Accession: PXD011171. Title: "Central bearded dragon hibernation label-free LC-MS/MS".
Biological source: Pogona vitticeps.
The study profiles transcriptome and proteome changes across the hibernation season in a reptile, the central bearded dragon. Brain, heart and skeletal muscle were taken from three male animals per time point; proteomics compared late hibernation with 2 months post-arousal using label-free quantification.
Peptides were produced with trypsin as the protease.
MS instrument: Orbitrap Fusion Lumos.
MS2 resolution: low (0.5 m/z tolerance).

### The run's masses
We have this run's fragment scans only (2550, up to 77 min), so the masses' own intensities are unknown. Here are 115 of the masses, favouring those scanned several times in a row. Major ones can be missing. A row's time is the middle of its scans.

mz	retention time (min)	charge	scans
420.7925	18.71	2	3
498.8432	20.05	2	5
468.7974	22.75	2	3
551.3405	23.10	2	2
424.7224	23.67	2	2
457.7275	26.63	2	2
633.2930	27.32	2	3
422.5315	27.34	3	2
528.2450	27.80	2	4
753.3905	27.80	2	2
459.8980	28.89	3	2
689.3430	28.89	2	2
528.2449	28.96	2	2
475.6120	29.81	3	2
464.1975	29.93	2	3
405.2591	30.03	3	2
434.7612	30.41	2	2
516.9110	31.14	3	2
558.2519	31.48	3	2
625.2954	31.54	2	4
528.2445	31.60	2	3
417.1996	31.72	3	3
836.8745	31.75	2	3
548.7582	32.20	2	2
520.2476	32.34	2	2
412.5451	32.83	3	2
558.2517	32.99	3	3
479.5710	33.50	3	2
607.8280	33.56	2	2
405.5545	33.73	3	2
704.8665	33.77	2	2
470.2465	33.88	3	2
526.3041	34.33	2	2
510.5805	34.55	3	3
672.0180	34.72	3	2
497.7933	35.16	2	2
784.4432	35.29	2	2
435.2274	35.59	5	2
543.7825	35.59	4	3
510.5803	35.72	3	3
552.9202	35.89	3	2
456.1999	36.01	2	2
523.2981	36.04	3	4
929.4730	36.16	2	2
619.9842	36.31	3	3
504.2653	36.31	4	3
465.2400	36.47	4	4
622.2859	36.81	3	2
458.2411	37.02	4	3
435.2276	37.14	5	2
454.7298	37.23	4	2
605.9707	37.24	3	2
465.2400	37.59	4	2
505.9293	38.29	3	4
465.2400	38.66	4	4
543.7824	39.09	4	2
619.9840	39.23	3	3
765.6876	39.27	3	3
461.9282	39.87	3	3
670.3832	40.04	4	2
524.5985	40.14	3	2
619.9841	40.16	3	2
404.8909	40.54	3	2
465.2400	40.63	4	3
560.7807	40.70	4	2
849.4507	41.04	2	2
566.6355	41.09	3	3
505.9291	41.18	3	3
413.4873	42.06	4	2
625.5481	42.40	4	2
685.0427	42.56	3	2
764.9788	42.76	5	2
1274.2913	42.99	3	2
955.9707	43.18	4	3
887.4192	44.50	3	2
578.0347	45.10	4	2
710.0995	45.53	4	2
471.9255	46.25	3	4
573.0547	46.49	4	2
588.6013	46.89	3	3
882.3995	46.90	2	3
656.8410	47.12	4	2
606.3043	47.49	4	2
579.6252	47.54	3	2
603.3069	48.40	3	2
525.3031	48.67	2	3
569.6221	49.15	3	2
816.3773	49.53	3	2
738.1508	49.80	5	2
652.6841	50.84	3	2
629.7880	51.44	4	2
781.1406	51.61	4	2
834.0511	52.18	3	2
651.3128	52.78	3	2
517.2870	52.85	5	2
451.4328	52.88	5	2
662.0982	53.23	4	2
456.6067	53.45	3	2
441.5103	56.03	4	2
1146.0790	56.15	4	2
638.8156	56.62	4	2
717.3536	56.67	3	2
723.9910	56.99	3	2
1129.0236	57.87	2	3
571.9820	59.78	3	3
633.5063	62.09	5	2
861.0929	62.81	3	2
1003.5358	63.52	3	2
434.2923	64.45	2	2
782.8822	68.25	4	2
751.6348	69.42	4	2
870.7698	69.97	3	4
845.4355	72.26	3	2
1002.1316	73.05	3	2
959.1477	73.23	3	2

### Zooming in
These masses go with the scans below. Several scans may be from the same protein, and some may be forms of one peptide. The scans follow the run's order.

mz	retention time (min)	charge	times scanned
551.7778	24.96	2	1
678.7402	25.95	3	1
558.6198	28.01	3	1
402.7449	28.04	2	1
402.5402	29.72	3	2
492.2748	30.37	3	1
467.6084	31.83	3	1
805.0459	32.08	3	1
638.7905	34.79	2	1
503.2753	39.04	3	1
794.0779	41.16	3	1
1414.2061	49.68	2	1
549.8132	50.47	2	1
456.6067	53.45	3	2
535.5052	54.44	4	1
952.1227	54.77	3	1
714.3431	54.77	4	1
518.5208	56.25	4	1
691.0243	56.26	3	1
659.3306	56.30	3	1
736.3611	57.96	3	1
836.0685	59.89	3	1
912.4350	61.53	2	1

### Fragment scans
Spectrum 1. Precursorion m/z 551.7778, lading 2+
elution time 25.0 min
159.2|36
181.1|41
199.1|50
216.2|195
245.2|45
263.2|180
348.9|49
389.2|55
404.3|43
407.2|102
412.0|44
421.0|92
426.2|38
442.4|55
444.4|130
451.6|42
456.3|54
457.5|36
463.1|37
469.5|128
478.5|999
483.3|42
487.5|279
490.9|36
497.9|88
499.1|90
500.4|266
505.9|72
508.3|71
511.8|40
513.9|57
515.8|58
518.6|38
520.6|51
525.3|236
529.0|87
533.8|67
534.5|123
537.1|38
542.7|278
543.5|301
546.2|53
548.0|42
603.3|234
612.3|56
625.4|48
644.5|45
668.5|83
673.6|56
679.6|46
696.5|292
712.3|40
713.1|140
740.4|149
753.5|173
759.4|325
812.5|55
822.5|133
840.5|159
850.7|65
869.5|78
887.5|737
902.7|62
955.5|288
Interpreted peaks:
263.2	y2
407.2	y4
603.3	y6
759.4	y7
887.5	y8
444.4	y8^2
508.3	y9^2
216.2	b2
500.4	b4
696.5	b6
753.5	b7
840.5	b8
421.0	b8^2
955.5	b9
478.5	b9^2
245.2	y2-H2O
389.2	y4-H2O
869.5	y8-H2O
199.1	b2-NH3
483.3	b4-NH3
822.5	b8-H2O
668.5	a6
812.5	a8
542.7	p-H2O^2
Candidate: SQKRPVGSDE
P(correct): 99%
Lower-ranked matches: none close
Source protein: Translocon-associated protein subunit alpha (SSR1, A0A6J0TAI5)

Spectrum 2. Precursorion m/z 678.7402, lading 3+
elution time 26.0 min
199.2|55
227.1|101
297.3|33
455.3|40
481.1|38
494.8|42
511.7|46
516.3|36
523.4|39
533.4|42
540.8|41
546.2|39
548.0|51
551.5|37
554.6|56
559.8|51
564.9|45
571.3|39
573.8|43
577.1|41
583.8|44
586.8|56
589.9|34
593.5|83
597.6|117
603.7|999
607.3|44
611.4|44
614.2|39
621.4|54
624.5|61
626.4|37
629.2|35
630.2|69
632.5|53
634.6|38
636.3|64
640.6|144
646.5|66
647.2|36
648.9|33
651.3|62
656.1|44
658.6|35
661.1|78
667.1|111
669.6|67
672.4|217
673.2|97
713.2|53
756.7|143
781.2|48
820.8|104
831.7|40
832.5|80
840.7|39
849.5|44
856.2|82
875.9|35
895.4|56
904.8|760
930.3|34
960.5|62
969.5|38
Interpreted peaks: no ion series assigned
Candidate: unidentified

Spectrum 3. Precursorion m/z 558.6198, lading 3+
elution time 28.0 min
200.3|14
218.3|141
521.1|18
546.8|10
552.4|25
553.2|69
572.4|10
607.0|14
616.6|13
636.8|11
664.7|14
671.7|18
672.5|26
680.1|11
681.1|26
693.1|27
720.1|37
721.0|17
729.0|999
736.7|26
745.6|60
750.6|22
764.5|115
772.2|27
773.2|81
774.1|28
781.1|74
Interpreted peaks: no ion series assigned
Candidate: unidentified

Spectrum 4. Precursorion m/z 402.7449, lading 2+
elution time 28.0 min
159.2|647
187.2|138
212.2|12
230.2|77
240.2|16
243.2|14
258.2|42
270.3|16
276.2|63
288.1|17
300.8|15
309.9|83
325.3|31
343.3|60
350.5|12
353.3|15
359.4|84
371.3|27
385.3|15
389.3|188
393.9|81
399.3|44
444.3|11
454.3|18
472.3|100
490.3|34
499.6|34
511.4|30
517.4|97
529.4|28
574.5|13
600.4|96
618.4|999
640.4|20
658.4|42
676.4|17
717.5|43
Interpreted peaks:
276.2	y2
389.3	y3
517.4	y4
618.4	y5
309.9	y5^2
717.5	y6
359.4	y6^2
187.2	b2
529.4	b5
658.4	b6
258.2	y2-H2O
371.3	y3-H2O
600.4	y5-H2O
399.3	b4-NH3
511.4	b5-H2O
640.4	b6-H2O
159.2	a2
393.9	p-H2O^2
Candidate: SVTKLEK
P(correct): 99%
Lower-ranked matches: none close
Source protein: Tropomyosin alpha-1 chain isoform X22 (TPM1, A0ABM5EYB5)

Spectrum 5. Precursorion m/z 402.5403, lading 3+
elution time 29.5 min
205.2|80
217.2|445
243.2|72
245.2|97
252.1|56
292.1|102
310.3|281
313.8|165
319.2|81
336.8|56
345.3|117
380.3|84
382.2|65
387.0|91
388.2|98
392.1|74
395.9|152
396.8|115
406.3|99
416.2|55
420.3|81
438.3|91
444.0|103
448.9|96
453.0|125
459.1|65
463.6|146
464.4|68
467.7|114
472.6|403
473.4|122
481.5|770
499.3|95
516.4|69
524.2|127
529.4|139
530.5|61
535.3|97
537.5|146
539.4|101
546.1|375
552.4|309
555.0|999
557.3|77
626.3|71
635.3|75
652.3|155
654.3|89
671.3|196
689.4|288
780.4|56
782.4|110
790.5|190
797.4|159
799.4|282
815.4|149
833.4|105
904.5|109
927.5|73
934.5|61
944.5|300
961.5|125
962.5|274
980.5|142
Interpreted peaks:
310.3	y2
438.3	y3
552.4	y4
689.4	y5
345.3	y5^2
790.5	y6
395.9	y6^2
904.5	y7
453.0	y7^2
961.5	y8
481.5	y8^2
555.0	y9^2
245.2	b2
416.2	b4
654.3	b6
448.9	b8^2
420.3	y3-H2O
535.3	y4-NH3
944.5	y8-NH3
499.3	b5-H2O
217.2	a2
Candidate: PFGNTHNKYK
P(correct): 99%
Lower-ranked matches: none close
Source protein: Creatine kinase M-type (CKM, A0A6J0T6F6)

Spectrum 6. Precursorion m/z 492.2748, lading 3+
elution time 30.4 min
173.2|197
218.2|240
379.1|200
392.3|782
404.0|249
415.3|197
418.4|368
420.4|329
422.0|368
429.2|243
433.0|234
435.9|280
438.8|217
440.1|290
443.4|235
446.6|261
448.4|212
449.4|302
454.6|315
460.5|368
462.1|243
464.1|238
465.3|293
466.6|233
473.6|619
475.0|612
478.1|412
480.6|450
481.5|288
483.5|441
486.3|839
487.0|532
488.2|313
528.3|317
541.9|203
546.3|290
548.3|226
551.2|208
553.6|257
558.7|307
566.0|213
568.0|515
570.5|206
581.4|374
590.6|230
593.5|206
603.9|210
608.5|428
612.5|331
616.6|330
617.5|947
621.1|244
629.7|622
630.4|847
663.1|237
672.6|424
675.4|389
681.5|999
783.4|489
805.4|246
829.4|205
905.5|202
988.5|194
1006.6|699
Interpreted peaks:
218.2	y2
418.4	y4
546.3	y5
675.4	y6
905.5	y8
1006.6	y9
568.0	y10^2
379.1	y10^3
617.5	y11^2
681.5	y12^2
570.5	b5
465.3	b8^2
629.7	b11^2
486.3	p-H2O^3
Candidate: LKVKTTEEQAEAK
P(correct): 99%
Lower-ranked matches: none close
Source protein: Geranylgeranyl transferase type-2 subunit alpha (RABGGTA, A0ABM5EJ71)

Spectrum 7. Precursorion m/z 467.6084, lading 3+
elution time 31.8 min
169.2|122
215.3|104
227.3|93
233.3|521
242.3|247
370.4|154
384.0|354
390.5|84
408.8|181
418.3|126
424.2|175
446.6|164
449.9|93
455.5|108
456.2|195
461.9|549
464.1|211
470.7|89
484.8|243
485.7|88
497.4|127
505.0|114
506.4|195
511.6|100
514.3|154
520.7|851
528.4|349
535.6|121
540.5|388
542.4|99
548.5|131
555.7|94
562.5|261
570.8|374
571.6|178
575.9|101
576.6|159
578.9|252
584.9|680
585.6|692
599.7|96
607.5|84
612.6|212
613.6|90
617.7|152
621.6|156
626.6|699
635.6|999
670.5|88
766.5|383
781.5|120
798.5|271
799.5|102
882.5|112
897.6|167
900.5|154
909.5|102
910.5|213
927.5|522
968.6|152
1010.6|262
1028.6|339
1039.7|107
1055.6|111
Interpreted peaks: no ion series assigned
Candidate: no peptide assigned

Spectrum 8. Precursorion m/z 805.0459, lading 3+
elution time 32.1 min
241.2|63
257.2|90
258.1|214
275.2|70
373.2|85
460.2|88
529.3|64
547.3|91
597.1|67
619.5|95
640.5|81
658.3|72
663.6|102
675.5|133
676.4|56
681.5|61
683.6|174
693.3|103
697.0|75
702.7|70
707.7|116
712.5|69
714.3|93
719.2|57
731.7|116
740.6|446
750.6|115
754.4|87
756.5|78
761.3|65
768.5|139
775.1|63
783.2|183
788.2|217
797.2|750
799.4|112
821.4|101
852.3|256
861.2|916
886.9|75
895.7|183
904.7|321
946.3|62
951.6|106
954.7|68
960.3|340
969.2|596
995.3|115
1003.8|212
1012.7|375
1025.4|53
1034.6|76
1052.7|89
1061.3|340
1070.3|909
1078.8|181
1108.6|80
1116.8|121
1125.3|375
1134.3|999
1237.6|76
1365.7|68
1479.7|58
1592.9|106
Interpreted peaks:
275.2	y2
693.3	y6
821.4	y7
681.5	b6
768.5	b7
1108.6	b10
1237.6	b11
619.5	b11^2
1365.7	b12
683.6	b12^2
1479.7	b13
740.6	b13^2
1592.9	b14
797.2	b14^2
861.2	b15^2
904.7	b16^2
969.2	b17^2
1012.7	b18^2
1070.3	b19^2
1134.3	b20^2
756.5	b20^3
257.2	y2-H2O
258.1	y2-NH3
373.2	y3-NH3
460.2	y4-NH3
895.7	b16-H2O^2
1003.8	b18-H2O^2
1061.3	b19-H2O^2
1125.3	b20-H2O^2
731.7	b13-H2O^2 or b13-NH3^2
852.3	b15-H2O^2 or b15-NH3^2
960.3	b17-H2O^2 or b17-NH3^2
799.4	p-H2O^3
Candidate: SLKSKHSPNEEQNIQSESDQQ
P(correct): 99%
Lower-ranked matches: none close
Source protein: Protein farnesyltransferase/geranylgeranyltransferase type-1 subunit alpha (FNTA, A0A6J0U8E7)

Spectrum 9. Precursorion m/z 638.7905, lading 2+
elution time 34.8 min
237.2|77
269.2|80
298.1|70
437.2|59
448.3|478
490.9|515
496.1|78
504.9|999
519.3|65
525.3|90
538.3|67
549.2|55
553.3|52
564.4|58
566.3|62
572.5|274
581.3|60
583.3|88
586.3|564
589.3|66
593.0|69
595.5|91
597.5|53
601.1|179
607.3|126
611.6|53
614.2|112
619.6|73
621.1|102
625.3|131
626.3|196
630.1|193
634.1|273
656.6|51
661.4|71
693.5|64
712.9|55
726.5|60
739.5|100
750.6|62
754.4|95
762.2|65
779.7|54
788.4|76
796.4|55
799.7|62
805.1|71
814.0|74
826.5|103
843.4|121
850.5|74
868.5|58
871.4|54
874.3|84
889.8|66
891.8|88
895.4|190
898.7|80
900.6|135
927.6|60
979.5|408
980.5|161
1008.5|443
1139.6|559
Interpreted peaks:
269.2	y2
597.5	y5
850.5	y7
979.5	y8
1139.6	y9
298.1	b2
583.3	b4
895.4	b7
448.3	b7^2
1008.5	b8
504.9	b8^2
586.3	b9^2
566.3	b4-NH3
630.1	p-H2O^2
980.5	y8 13C
Candidate: HC(cam)ERPTNIYS
P(correct): 99%
Lower-ranked matches: none close
Source protein: Biliverdin reductase A (BLVRA, A0ABM5GM06)

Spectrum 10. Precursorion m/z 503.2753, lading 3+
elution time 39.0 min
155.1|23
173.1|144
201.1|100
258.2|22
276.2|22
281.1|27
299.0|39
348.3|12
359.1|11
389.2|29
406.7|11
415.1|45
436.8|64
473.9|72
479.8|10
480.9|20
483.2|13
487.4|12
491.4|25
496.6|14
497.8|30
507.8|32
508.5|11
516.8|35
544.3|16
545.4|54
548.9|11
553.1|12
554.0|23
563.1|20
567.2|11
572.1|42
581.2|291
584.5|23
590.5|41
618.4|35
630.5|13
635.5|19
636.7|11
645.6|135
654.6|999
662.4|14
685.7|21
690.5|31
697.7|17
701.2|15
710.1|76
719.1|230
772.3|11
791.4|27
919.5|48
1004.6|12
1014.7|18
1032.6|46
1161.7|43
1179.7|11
Compared with scan 4, the neutral mass is about 703.33 Da heavier. The peaks in common include that scan's y2, y3 and y5.
Interpreted peaks:
276.2	y2
389.2	y3
618.4	y5
480.9	y8^2
545.4	y9^2
581.2	y10^2
654.6	y11^2
719.1	y12^2
201.1	b2
791.4	b7
258.2	y2-H2O
645.6	y11-H2O^2
173.1	a2
Candidate: AEFAERSVTKLEK
P(correct): 99%
Lower-ranked matches: none close
Source protein: Tropomyosin alpha-1 chain isoform X22 (TPM1, A0ABM5EYB5)

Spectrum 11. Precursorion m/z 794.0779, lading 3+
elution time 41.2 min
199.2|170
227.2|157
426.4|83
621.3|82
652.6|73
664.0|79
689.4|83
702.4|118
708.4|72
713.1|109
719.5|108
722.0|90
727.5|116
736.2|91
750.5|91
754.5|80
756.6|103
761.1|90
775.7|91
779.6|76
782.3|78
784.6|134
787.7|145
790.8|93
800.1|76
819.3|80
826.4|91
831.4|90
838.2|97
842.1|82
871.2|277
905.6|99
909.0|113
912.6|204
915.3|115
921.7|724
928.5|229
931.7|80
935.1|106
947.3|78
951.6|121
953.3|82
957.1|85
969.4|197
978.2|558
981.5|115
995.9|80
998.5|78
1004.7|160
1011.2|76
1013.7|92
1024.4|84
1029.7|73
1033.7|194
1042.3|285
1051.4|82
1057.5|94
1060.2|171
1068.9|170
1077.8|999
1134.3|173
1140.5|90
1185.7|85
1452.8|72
Interpreted peaks:
702.4	y6
831.4	y7
928.5	y8
1057.5	y9
1185.7	y10
871.2	y15^2
921.7	y16^2
978.2	y17^2
652.6	y17^3
1042.3	y18^2
1077.8	y19^2
1134.3	y20^2
756.6	y20^3
227.2	b2
426.4	b4
1452.8	b13
775.7	b14^2
912.6	y16-H2O^2
199.2	a2
Candidate: ILAQITGTEHMKEPEPDNTKK
P(correct): 99%
Lower-ranked matches: none close
Source protein: PDZ and LIM domain protein 5 isoform X1 (PDLIM5, A0ABM5GK33)

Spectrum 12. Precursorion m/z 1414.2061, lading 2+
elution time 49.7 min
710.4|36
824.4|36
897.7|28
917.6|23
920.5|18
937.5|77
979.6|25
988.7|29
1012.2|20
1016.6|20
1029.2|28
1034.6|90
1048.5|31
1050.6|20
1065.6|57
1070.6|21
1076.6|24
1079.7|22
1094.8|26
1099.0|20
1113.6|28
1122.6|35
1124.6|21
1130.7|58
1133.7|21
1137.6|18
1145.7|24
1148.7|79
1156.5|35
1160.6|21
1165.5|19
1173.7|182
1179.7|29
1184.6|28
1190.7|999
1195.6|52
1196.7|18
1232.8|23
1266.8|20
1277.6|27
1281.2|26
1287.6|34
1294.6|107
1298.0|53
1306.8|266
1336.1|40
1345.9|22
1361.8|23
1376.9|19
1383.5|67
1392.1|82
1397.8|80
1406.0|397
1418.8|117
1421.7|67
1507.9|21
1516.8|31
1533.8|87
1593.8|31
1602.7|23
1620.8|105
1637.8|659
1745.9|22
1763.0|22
Interpreted peaks:
979.6	y8
1190.7	y10
1418.8	y12
1533.8	y13
1763.0	y16
710.4	b6
824.4	b7
937.5	b8
1065.6	b9
1122.6	b10
1179.7	b11
1294.6	b12
1637.8	b15
1076.6	y9-NH3
1173.7	y10-NH3
1287.6	y11-H2O
1516.8	y13-NH3
1745.9	y16-NH3
920.5	b8-NH3
1048.5	b9-NH3
1277.6	b12-NH3
1620.8	b15-NH3
Candidate: TDLNHENLKGGDDLDPNYVLSSRVR
P(correct): 99%
Lower-ranked matches: none close
Source protein: Creatine kinase M-type (CKM, A0A6J0T6F6)

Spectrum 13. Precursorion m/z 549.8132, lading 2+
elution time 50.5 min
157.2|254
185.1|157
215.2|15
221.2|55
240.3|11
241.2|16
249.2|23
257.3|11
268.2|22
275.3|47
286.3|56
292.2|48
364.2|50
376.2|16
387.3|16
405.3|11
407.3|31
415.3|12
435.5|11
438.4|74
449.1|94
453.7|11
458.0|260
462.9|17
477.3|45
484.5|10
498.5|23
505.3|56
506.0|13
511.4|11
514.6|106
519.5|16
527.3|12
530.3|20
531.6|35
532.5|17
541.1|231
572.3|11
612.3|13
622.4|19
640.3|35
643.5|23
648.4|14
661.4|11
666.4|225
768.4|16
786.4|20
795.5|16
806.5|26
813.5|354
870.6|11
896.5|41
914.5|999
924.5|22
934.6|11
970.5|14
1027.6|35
Interpreted peaks:
275.3	y2
438.4	y3
666.4	y5
813.5	y6
407.3	y6^2
914.5	y7
458.0	y7^2
1027.6	y8
514.6	y8^2
185.1	b2
286.3	b3
896.5	y7-H2O
449.1	y7-H2O^2
505.3	y8-H2O^2
268.2	b3-H2O
643.5	b6-H2O
806.5	b7-H2O
157.2	a2
924.5	a8
541.1	p-H2O^2
Candidate: ALTFDIYKK
P(correct): 99%
Lower-ranked matches: none close
Source protein: Creatine kinase M-type (CKM, A0A6J0T6F6)

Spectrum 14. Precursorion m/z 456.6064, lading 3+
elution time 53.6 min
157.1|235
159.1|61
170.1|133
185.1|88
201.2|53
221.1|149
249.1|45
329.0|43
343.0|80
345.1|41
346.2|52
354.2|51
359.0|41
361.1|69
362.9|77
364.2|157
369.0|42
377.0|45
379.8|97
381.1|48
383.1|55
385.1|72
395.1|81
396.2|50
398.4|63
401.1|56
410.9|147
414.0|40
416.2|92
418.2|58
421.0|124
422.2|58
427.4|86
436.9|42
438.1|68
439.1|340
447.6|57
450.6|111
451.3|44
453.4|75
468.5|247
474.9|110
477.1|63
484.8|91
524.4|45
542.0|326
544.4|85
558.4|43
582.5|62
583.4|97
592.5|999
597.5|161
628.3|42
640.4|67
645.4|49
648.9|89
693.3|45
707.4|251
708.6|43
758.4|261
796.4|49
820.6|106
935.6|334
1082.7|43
Relative to scan 13, this peptide measures about 269.19 Da heavier. Shared peaks include scan 13's b2. Moved by the same mass, divided by the ion's charge: that scan's y2 to 544.4 (y4 here), y3 to 707.4 (y5 here), y5 to 935.6 (y7 here), y6 to 1082.7 (y8 here), y6^2 to 542.0 (y8^2 here).
Interpreted peaks:
416.2	y3
544.4	y4
707.4	y5
354.2	y5^2
820.6	y6
410.9	y6^2
935.6	y7
468.5	y7^2
1082.7	y8
542.0	y8^2
592.5	y9^2
648.9	y10^2
185.1	b2
597.5	b10^2
583.4	y9-H2O^2
157.1	a2 or y1-H2O
450.6	p-H2O^3
708.6	y5 13C
Candidate: ALTFDIYKKLR
P(correct): 99%
Lower-ranked matches: none close
Source protein: Creatine kinase M-type (CKM, A0A6J0T6F6)

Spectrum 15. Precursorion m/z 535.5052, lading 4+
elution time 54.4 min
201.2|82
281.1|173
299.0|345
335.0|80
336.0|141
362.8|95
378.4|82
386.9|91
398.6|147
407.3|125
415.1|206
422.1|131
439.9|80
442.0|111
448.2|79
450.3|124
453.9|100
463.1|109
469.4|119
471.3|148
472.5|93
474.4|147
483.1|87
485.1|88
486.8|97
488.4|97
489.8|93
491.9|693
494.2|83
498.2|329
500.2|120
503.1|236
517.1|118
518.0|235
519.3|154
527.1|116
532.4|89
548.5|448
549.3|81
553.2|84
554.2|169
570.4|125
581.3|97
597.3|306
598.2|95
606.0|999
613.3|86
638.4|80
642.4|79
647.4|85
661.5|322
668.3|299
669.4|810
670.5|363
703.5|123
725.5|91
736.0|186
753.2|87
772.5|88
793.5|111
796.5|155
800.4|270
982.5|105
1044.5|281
Interpreted peaks:
498.2	y3
597.3	y4
668.3	y5
796.5	y6
982.5	y8
548.5	y9^2
606.0	y10^2
736.0	y12^2
793.5	y13^2
407.3	b4
669.4	b6
800.4	b7
1044.5	b9
661.5	y11-H2O^2
570.4	b10-H2O^2
598.2	y4 13C
Candidate: VVHAFDMEDLGEKAVYC(cam)R
P(correct): 99%
Lower-ranked matches: none close
Source protein: CDGSH iron-sulfur domain-containing protein 1 (CISD1, A0A6J0SYN8)

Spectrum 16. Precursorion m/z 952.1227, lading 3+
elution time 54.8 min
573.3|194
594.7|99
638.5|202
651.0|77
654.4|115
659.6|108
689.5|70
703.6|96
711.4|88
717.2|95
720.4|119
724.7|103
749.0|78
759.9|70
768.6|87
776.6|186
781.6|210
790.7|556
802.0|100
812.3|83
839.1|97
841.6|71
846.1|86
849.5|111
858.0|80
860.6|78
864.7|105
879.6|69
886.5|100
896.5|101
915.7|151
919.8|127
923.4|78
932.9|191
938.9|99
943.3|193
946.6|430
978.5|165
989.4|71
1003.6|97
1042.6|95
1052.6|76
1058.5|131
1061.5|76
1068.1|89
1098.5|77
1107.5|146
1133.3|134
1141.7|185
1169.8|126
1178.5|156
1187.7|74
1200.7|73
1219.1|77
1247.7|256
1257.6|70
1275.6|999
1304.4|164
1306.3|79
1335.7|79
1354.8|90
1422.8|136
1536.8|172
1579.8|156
Interpreted peaks:
573.3	y5
720.4	y6
849.5	y7
978.5	y8
1107.5	y9
1178.5	y10
1275.6	y11
638.5	y11^2
1422.8	y12
1536.8	y13
1169.8	y19^2
654.4	b6
896.5	b8
1187.7	b10
594.7	b10^2
717.2	b12^2
1579.8	b13
790.7	b13^2
839.1	b14^2
938.9	b16^2
1003.6	b17^2
1068.1	b18^2
1141.7	b19^2
1247.7	b21^2
1304.4	b22^2
1354.8	b23^2
1257.6	y11-H2O
759.9	y13-H2O^2
1042.6	b9-NH3
781.6	b13-H2O^2
Candidate: PFGNTHNKYKMNFPAEEEFPDLTK
P(correct): 99%
Lower-ranked matches: none close
Source protein: Creatine kinase M-type (CKM, A0A6J0T6F6)

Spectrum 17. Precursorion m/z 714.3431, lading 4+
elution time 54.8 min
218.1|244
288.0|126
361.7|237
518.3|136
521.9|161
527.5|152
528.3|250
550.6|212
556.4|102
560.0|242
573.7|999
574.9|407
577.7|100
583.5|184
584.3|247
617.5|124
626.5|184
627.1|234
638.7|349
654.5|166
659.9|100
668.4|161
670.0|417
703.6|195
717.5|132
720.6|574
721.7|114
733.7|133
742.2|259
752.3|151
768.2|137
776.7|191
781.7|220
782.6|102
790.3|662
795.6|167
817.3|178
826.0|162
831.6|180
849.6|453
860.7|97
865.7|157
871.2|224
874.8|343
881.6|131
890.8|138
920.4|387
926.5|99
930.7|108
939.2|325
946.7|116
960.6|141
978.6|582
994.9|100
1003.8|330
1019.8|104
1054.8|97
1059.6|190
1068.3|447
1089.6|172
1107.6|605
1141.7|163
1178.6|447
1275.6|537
Same neutral mass as scan 16, at another charge and at about the same time. Recurring here: that scan's y5, y6, y7, y8, y9, y10, y11 and y11^2.
Interpreted peaks:
573.7	y5
720.6	y6
849.6	y7
978.6	y8
1107.6	y9
1178.6	y10
1275.6	y11
638.7	y11^2
871.2	y22^3
654.5	b6
1059.6	b9
659.9	b11^2
790.3	b13^2
527.5	b13^3
560.0	b14^3
874.8	b15^2
583.5	b15^3
939.2	b16^2
1003.8	b17^2
1068.3	b18^2
1141.7	b19^2
556.4	y5-NH3
831.6	y7-H2O
960.6	y8-H2O
1089.6	y9-H2O
865.7	b15-H2O^2
626.5	a6 or b16^3
721.7	y6 13C
Candidate: PFGNTHNKYKMNFPAEEEFPDLTK
P(correct): 99%
Lower-ranked matches: none close
Source protein: Creatine kinase M-type (CKM, A0A6J0T6F6)

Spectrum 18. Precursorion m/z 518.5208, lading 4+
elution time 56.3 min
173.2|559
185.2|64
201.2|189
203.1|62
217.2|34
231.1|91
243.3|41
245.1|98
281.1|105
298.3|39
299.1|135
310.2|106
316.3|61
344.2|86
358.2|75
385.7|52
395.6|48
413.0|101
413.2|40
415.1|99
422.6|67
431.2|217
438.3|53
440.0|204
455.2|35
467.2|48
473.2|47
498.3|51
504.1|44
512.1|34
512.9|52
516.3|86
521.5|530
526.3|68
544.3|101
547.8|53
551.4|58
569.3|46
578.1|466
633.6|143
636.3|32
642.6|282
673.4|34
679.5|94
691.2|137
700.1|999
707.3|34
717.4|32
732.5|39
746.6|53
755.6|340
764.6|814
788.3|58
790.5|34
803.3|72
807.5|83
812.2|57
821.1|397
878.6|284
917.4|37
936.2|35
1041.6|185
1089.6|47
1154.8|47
Interpreted peaks:
310.2	y2
438.3	y3
551.4	y4
679.5	y5
807.5	y6
878.6	y7
440.0	y7^2
1041.6	y8
521.5	y8^2
1154.8	y9
578.1	y9^2
700.1	y11^2
764.6	y12^2
821.1	y13^2
936.2	y15^2
201.2	b2
316.3	b3
431.2	b4
544.3	b5
673.4	b6
788.3	b7
917.4	b8
633.6	y10-H2O^2
755.6	y12-H2O^2
298.3	b3-H2O
413.2	b4-H2O
526.3	b5-H2O
173.2	a2
642.6	y10^2 or b16^3
Candidate: SIDDLEDELYAQKLKYK
P(correct): 99%
Lower-ranked matches: none close
Source protein: Tropomyosin alpha-1 chain isoform X22 (TPM1, A0ABM5EYB5)

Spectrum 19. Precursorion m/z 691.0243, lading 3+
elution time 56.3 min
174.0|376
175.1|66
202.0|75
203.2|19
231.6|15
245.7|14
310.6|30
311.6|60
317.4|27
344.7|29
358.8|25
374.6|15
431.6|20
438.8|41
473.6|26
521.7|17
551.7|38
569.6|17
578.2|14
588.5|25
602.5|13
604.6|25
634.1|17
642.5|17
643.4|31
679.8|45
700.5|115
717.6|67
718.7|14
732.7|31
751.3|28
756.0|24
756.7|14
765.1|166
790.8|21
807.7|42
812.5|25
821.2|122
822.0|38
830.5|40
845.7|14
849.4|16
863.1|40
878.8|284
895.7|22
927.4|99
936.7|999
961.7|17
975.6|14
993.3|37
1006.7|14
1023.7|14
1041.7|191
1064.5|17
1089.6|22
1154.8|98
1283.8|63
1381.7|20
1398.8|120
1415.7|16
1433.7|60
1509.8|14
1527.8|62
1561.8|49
Same neutral mass as scan 18, at another charge and at about the same time. Recurring here: scan 18's y5, y6, y8, y9 and y13^2.
Interpreted peaks:
679.8	y5
807.7	y6
1041.7	y8
1154.8	y9
1283.8	y10
1398.8	y11
1527.8	y12
821.2	y13^2
1381.7	y11-NH3
878.8	y14^2 or y7
927.4	y15-H2O^2 or y15-NH3^2
Candidate: SIDDLEDELYAQKLKYK
P(correct): 99%
Lower-ranked matches: none close
Source protein: Tropomyosin alpha-1 chain isoform X22 (TPM1, A0ABM5EYB5)

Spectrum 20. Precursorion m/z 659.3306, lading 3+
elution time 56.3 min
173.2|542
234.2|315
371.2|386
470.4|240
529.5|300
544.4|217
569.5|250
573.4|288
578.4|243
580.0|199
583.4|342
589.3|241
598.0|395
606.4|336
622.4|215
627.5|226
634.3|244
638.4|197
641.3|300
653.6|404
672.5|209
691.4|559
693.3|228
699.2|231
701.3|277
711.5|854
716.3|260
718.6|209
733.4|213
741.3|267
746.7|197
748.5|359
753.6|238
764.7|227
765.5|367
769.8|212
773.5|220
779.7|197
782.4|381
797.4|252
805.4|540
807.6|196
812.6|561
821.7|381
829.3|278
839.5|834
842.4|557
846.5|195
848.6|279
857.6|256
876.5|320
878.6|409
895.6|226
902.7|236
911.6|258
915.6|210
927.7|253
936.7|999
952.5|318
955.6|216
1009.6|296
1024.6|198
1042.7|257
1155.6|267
Interpreted peaks:
371.2	y3
470.4	y4
583.4	y5
711.5	y7
782.4	y8
839.5	y9
1024.6	y11
544.4	b5
748.5	b7
805.4	b8
952.5	b9
1009.6	b10
569.5	b11^2
598.0	b12^2
915.6	b19^2
765.5	y8-NH3
573.4	a6
234.2	y2 or a2
653.6	p-H2O^3
Candidate: NFGPKGFGFGQGAGALVHSQ
P(correct): 99%
Lower-ranked matches: none close
Source protein: Cysteine and glycine-rich protein 1 (CSRP1, A0A6J0STL3)

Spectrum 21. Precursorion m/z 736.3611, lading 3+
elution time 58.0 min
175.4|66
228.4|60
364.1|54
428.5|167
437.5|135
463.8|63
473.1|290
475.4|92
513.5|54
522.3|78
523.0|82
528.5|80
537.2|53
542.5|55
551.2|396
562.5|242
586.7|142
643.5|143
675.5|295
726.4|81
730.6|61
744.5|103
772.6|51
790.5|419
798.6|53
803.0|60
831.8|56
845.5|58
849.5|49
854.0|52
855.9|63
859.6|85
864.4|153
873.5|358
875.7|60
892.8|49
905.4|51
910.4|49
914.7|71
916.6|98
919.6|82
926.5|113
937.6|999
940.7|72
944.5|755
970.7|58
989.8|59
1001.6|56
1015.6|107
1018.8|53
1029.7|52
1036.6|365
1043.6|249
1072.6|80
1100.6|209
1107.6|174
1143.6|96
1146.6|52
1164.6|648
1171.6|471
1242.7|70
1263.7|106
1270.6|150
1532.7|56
Interpreted peaks:
475.4	y4
562.5	y5
675.5	y6
790.5	y7
937.6	y8
1036.6	y9
1107.6	y10
1164.6	y11
1263.7	y12
528.5	b6
643.5	b7
744.5	b8
873.5	b9
437.5	b9^2
944.5	b10
473.1	b10^2
1043.6	b11
522.3	b11^2
1100.6	b12
551.2	b12^2
1171.6	b13
586.7	b13^2
1270.6	b14
1532.7	b16
919.6	y8-H2O
1146.6	y11-H2O
726.4	b8-H2O
926.5	b10-H2O
513.5	b11-H2O^2
845.5	a9
916.6	a10
1015.6	a11
1072.6	a12
1143.6	a13
730.6	p-H2O^3
Candidate: RGTGGVDTEAVGAVFDISNADR
P(correct): 99%
Lower-ranked matches: none close
Source protein: Creatine kinase M-type (CKM, A0A6J0T6F6)

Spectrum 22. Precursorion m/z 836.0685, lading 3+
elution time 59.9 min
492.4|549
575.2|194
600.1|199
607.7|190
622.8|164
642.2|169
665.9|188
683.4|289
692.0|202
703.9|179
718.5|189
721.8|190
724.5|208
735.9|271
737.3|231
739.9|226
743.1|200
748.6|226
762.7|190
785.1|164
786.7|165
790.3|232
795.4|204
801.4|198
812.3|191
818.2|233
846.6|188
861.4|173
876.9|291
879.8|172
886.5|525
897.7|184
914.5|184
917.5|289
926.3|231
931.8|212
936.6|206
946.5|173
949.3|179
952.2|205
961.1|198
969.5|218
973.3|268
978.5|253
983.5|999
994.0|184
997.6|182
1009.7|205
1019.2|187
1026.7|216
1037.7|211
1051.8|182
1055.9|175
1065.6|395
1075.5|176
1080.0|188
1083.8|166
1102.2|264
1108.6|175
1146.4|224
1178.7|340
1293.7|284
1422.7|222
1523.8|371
Interpreted peaks:
718.5	y6
886.5	y8
983.5	y9
492.4	y9^2
607.7	y11^2
936.6	b7
1065.6	b8
1178.7	b9
1293.7	b10
1422.7	b11
1523.8	b12
762.7	b12^2
973.3	b16^2
Candidate: TYRWLDTELDETPPARPVTDM
P(correct): 99%
Lower-ranked matches: none close
Source protein: NADH dehydrogenase [ubiquinone] 1 alpha subcomplex subunit 9, mitochondrial (NDUFA9, A0A6J0V008)

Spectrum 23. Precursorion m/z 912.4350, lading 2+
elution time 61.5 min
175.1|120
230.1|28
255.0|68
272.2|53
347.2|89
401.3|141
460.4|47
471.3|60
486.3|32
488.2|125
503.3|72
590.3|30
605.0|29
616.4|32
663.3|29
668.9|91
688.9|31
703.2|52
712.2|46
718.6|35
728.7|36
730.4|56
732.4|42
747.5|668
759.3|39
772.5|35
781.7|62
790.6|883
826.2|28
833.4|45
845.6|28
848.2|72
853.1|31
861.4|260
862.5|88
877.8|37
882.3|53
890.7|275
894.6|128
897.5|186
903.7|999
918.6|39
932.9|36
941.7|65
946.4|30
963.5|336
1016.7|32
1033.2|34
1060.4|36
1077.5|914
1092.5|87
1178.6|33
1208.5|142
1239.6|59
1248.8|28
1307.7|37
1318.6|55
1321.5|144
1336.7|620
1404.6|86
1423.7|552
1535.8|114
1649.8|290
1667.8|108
Interpreted peaks:
175.1	y1
503.3	y4
616.4	y5
747.5	y6
963.5	y8
1092.5	y9
1239.6	y10
1336.7	y11
668.9	y11^2
1423.7	y12
790.6	y13^2
848.2	y14^2
401.3	b3
488.2	b4
732.4	b6
861.4	b7
1077.5	b9
1208.5	b10
1321.5	b11
1535.8	b13
1649.8	b14
272.2	y2-NH3
486.3	y4-NH3
730.4	y6-NH3
1318.6	y11-H2O
471.3	b4-NH3
1060.4	b9-NH3
1404.6	b12-H2O
460.4	a4
833.4	a7
903.7	p-H2O^2
Candidate: (ac)-SDRSPFETDMLTLNR
P(correct): 99%
Lower-ranked matches: none close
Source protein: Fructose-1,6-bisphosphatase isozyme 2 (LOC110085542, A0A6J0UN65)

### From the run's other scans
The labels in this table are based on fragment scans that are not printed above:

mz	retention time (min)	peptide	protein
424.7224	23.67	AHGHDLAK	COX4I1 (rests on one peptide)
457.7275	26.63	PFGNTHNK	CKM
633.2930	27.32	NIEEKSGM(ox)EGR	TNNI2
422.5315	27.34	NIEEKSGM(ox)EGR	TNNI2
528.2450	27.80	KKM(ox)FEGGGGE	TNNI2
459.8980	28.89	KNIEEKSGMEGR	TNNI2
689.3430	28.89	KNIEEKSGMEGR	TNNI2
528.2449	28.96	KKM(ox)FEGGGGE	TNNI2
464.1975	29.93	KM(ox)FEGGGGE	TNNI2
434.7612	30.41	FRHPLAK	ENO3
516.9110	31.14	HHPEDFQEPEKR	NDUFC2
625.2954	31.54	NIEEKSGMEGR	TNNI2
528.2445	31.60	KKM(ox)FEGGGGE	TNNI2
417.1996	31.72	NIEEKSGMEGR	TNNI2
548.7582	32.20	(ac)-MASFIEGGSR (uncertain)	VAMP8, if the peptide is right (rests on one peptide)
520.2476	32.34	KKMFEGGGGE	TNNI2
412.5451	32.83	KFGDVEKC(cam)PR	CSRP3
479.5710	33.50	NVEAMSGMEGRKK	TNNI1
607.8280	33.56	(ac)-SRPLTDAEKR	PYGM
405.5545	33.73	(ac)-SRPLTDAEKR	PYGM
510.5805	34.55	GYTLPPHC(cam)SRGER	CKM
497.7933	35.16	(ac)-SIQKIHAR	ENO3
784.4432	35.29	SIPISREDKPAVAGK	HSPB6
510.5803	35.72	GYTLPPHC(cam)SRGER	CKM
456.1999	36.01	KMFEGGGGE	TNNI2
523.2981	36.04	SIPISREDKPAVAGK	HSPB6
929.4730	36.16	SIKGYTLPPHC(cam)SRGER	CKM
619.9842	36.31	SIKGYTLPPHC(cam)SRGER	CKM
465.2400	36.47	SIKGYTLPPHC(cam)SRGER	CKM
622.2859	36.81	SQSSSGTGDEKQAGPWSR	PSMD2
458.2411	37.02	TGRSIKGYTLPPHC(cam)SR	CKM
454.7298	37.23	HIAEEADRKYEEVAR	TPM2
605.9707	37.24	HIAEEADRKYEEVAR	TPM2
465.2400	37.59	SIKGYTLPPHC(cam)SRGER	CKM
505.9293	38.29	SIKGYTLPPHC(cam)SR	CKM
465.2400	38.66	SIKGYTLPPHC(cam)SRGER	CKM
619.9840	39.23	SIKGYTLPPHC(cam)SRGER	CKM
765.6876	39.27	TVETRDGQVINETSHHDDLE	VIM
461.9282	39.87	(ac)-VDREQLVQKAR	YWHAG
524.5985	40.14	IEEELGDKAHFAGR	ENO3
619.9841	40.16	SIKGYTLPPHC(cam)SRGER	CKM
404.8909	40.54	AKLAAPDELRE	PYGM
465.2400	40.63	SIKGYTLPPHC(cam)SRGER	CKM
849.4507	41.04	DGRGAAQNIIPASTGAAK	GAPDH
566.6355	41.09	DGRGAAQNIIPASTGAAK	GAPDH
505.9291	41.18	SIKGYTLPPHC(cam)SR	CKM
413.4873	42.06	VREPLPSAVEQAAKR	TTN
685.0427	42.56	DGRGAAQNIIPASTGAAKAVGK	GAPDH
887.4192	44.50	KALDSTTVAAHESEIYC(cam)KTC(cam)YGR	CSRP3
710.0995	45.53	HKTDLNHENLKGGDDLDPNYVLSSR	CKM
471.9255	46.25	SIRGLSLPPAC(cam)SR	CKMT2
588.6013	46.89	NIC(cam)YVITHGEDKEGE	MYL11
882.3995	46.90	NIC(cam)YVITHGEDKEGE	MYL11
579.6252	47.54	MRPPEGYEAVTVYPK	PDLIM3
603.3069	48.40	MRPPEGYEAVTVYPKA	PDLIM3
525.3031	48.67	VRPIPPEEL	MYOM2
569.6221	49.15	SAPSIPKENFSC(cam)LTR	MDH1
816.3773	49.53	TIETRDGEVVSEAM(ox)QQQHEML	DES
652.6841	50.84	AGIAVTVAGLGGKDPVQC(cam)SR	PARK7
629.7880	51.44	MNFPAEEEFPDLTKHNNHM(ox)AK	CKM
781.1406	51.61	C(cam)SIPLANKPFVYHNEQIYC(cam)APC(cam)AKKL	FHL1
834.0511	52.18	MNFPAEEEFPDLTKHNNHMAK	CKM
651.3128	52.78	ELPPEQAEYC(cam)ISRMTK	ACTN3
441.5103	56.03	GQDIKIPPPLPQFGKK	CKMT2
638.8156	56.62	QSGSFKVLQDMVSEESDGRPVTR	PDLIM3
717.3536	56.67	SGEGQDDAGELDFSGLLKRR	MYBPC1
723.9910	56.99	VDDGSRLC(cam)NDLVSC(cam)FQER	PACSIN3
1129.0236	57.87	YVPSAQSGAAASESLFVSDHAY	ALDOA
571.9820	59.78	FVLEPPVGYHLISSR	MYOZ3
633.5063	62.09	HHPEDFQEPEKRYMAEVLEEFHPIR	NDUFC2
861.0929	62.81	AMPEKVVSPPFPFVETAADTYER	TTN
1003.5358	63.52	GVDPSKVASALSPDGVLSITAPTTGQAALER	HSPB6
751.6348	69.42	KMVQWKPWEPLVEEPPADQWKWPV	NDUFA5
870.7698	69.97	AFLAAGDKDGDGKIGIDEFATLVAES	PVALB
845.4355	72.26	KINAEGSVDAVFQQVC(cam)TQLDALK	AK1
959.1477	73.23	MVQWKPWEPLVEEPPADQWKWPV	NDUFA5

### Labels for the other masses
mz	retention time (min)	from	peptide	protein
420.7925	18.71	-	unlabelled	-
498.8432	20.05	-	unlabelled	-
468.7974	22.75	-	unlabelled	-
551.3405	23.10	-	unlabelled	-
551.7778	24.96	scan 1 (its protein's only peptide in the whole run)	SQKRPVGSDE	SSR1 (rests on one peptide)
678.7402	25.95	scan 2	unlabelled	-
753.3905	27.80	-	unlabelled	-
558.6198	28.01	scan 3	unlabelled	-
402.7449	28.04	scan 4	SVTKLEK	TPM1
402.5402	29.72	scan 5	PFGNTHNKYK	CKM
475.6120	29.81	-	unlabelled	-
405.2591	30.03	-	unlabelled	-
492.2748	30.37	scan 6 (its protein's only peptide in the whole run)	LKVKTTEEQAEAK	RABGGTA (rests on one peptide)
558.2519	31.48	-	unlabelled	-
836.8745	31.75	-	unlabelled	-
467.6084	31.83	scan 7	unlabelled	-
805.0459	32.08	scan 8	SLKSKHSPNEEQNIQSESDQQ	FNTA
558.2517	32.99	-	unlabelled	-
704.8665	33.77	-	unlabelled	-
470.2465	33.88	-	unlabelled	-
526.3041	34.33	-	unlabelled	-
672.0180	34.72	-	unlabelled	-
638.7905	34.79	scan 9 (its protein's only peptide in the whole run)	HC(cam)ERPTNIYS	BLVRA (rests on one peptide)
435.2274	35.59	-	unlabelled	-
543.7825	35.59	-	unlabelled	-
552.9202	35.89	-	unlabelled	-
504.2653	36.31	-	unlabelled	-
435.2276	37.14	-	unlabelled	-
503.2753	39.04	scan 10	AEFAERSVTKLEK	TPM1
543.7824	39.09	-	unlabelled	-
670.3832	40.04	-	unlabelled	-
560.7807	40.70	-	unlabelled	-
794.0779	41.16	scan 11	ILAQITGTEHMKEPEPDNTKK	PDLIM5
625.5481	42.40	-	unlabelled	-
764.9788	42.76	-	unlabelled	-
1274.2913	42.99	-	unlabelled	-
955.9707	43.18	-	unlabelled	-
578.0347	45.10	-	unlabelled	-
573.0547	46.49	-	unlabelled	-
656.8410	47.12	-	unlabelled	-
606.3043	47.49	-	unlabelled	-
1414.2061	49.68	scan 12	TDLNHENLKGGDDLDPNYVLSSRVR	CKM
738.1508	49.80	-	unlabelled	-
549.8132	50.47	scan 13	ALTFDIYKK	CKM
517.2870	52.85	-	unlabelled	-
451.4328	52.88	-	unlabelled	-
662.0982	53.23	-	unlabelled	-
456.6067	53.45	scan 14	ALTFDIYKKLR	CKM
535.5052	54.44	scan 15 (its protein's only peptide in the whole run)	VVHAFDMEDLGEKAVYC(cam)R	CISD1 (rests on one peptide)
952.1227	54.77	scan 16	PFGNTHNKYKMNFPAEEEFPDLTK	CKM
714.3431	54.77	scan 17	PFGNTHNKYKMNFPAEEEFPDLTK	CKM
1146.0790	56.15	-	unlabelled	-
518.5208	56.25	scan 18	SIDDLEDELYAQKLKYK	TPM1
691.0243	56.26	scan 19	SIDDLEDELYAQKLKYK	TPM1
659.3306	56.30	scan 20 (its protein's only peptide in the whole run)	NFGPKGFGFGQGAGALVHSQ	CSRP1 (rests on one peptide)
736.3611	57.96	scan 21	RGTGGVDTEAVGAVFDISNADR	CKM
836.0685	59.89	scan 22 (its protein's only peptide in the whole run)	TYRWLDTELDETPPARPVTDM	NDUFA9 (rests on one peptide)
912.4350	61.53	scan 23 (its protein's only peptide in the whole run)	(ac)-SDRSPFETDMLTLNR	Fructose-1,6-bisphosphatase isozyme 2 (A0A6J0UN65) (rests on one peptide)
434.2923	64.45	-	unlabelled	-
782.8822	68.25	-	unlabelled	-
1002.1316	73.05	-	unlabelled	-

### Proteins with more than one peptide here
- Scans 4, 10, 18 and 19: 3 peptides of Tropomyosin alpha-1 chain isoform X22 (TPM1, A0ABM5EYB5). These scans cover residues 239-268 of its 334 residues.
- Scans 5, 12, 13, 14, 16, 17 and 21: 6 peptides of Creatine kinase M-type (CKM, A0A6J0T6F6). These scans cover residues 2-25, 33-43, 108-132 and 320-341 of its 381 residues.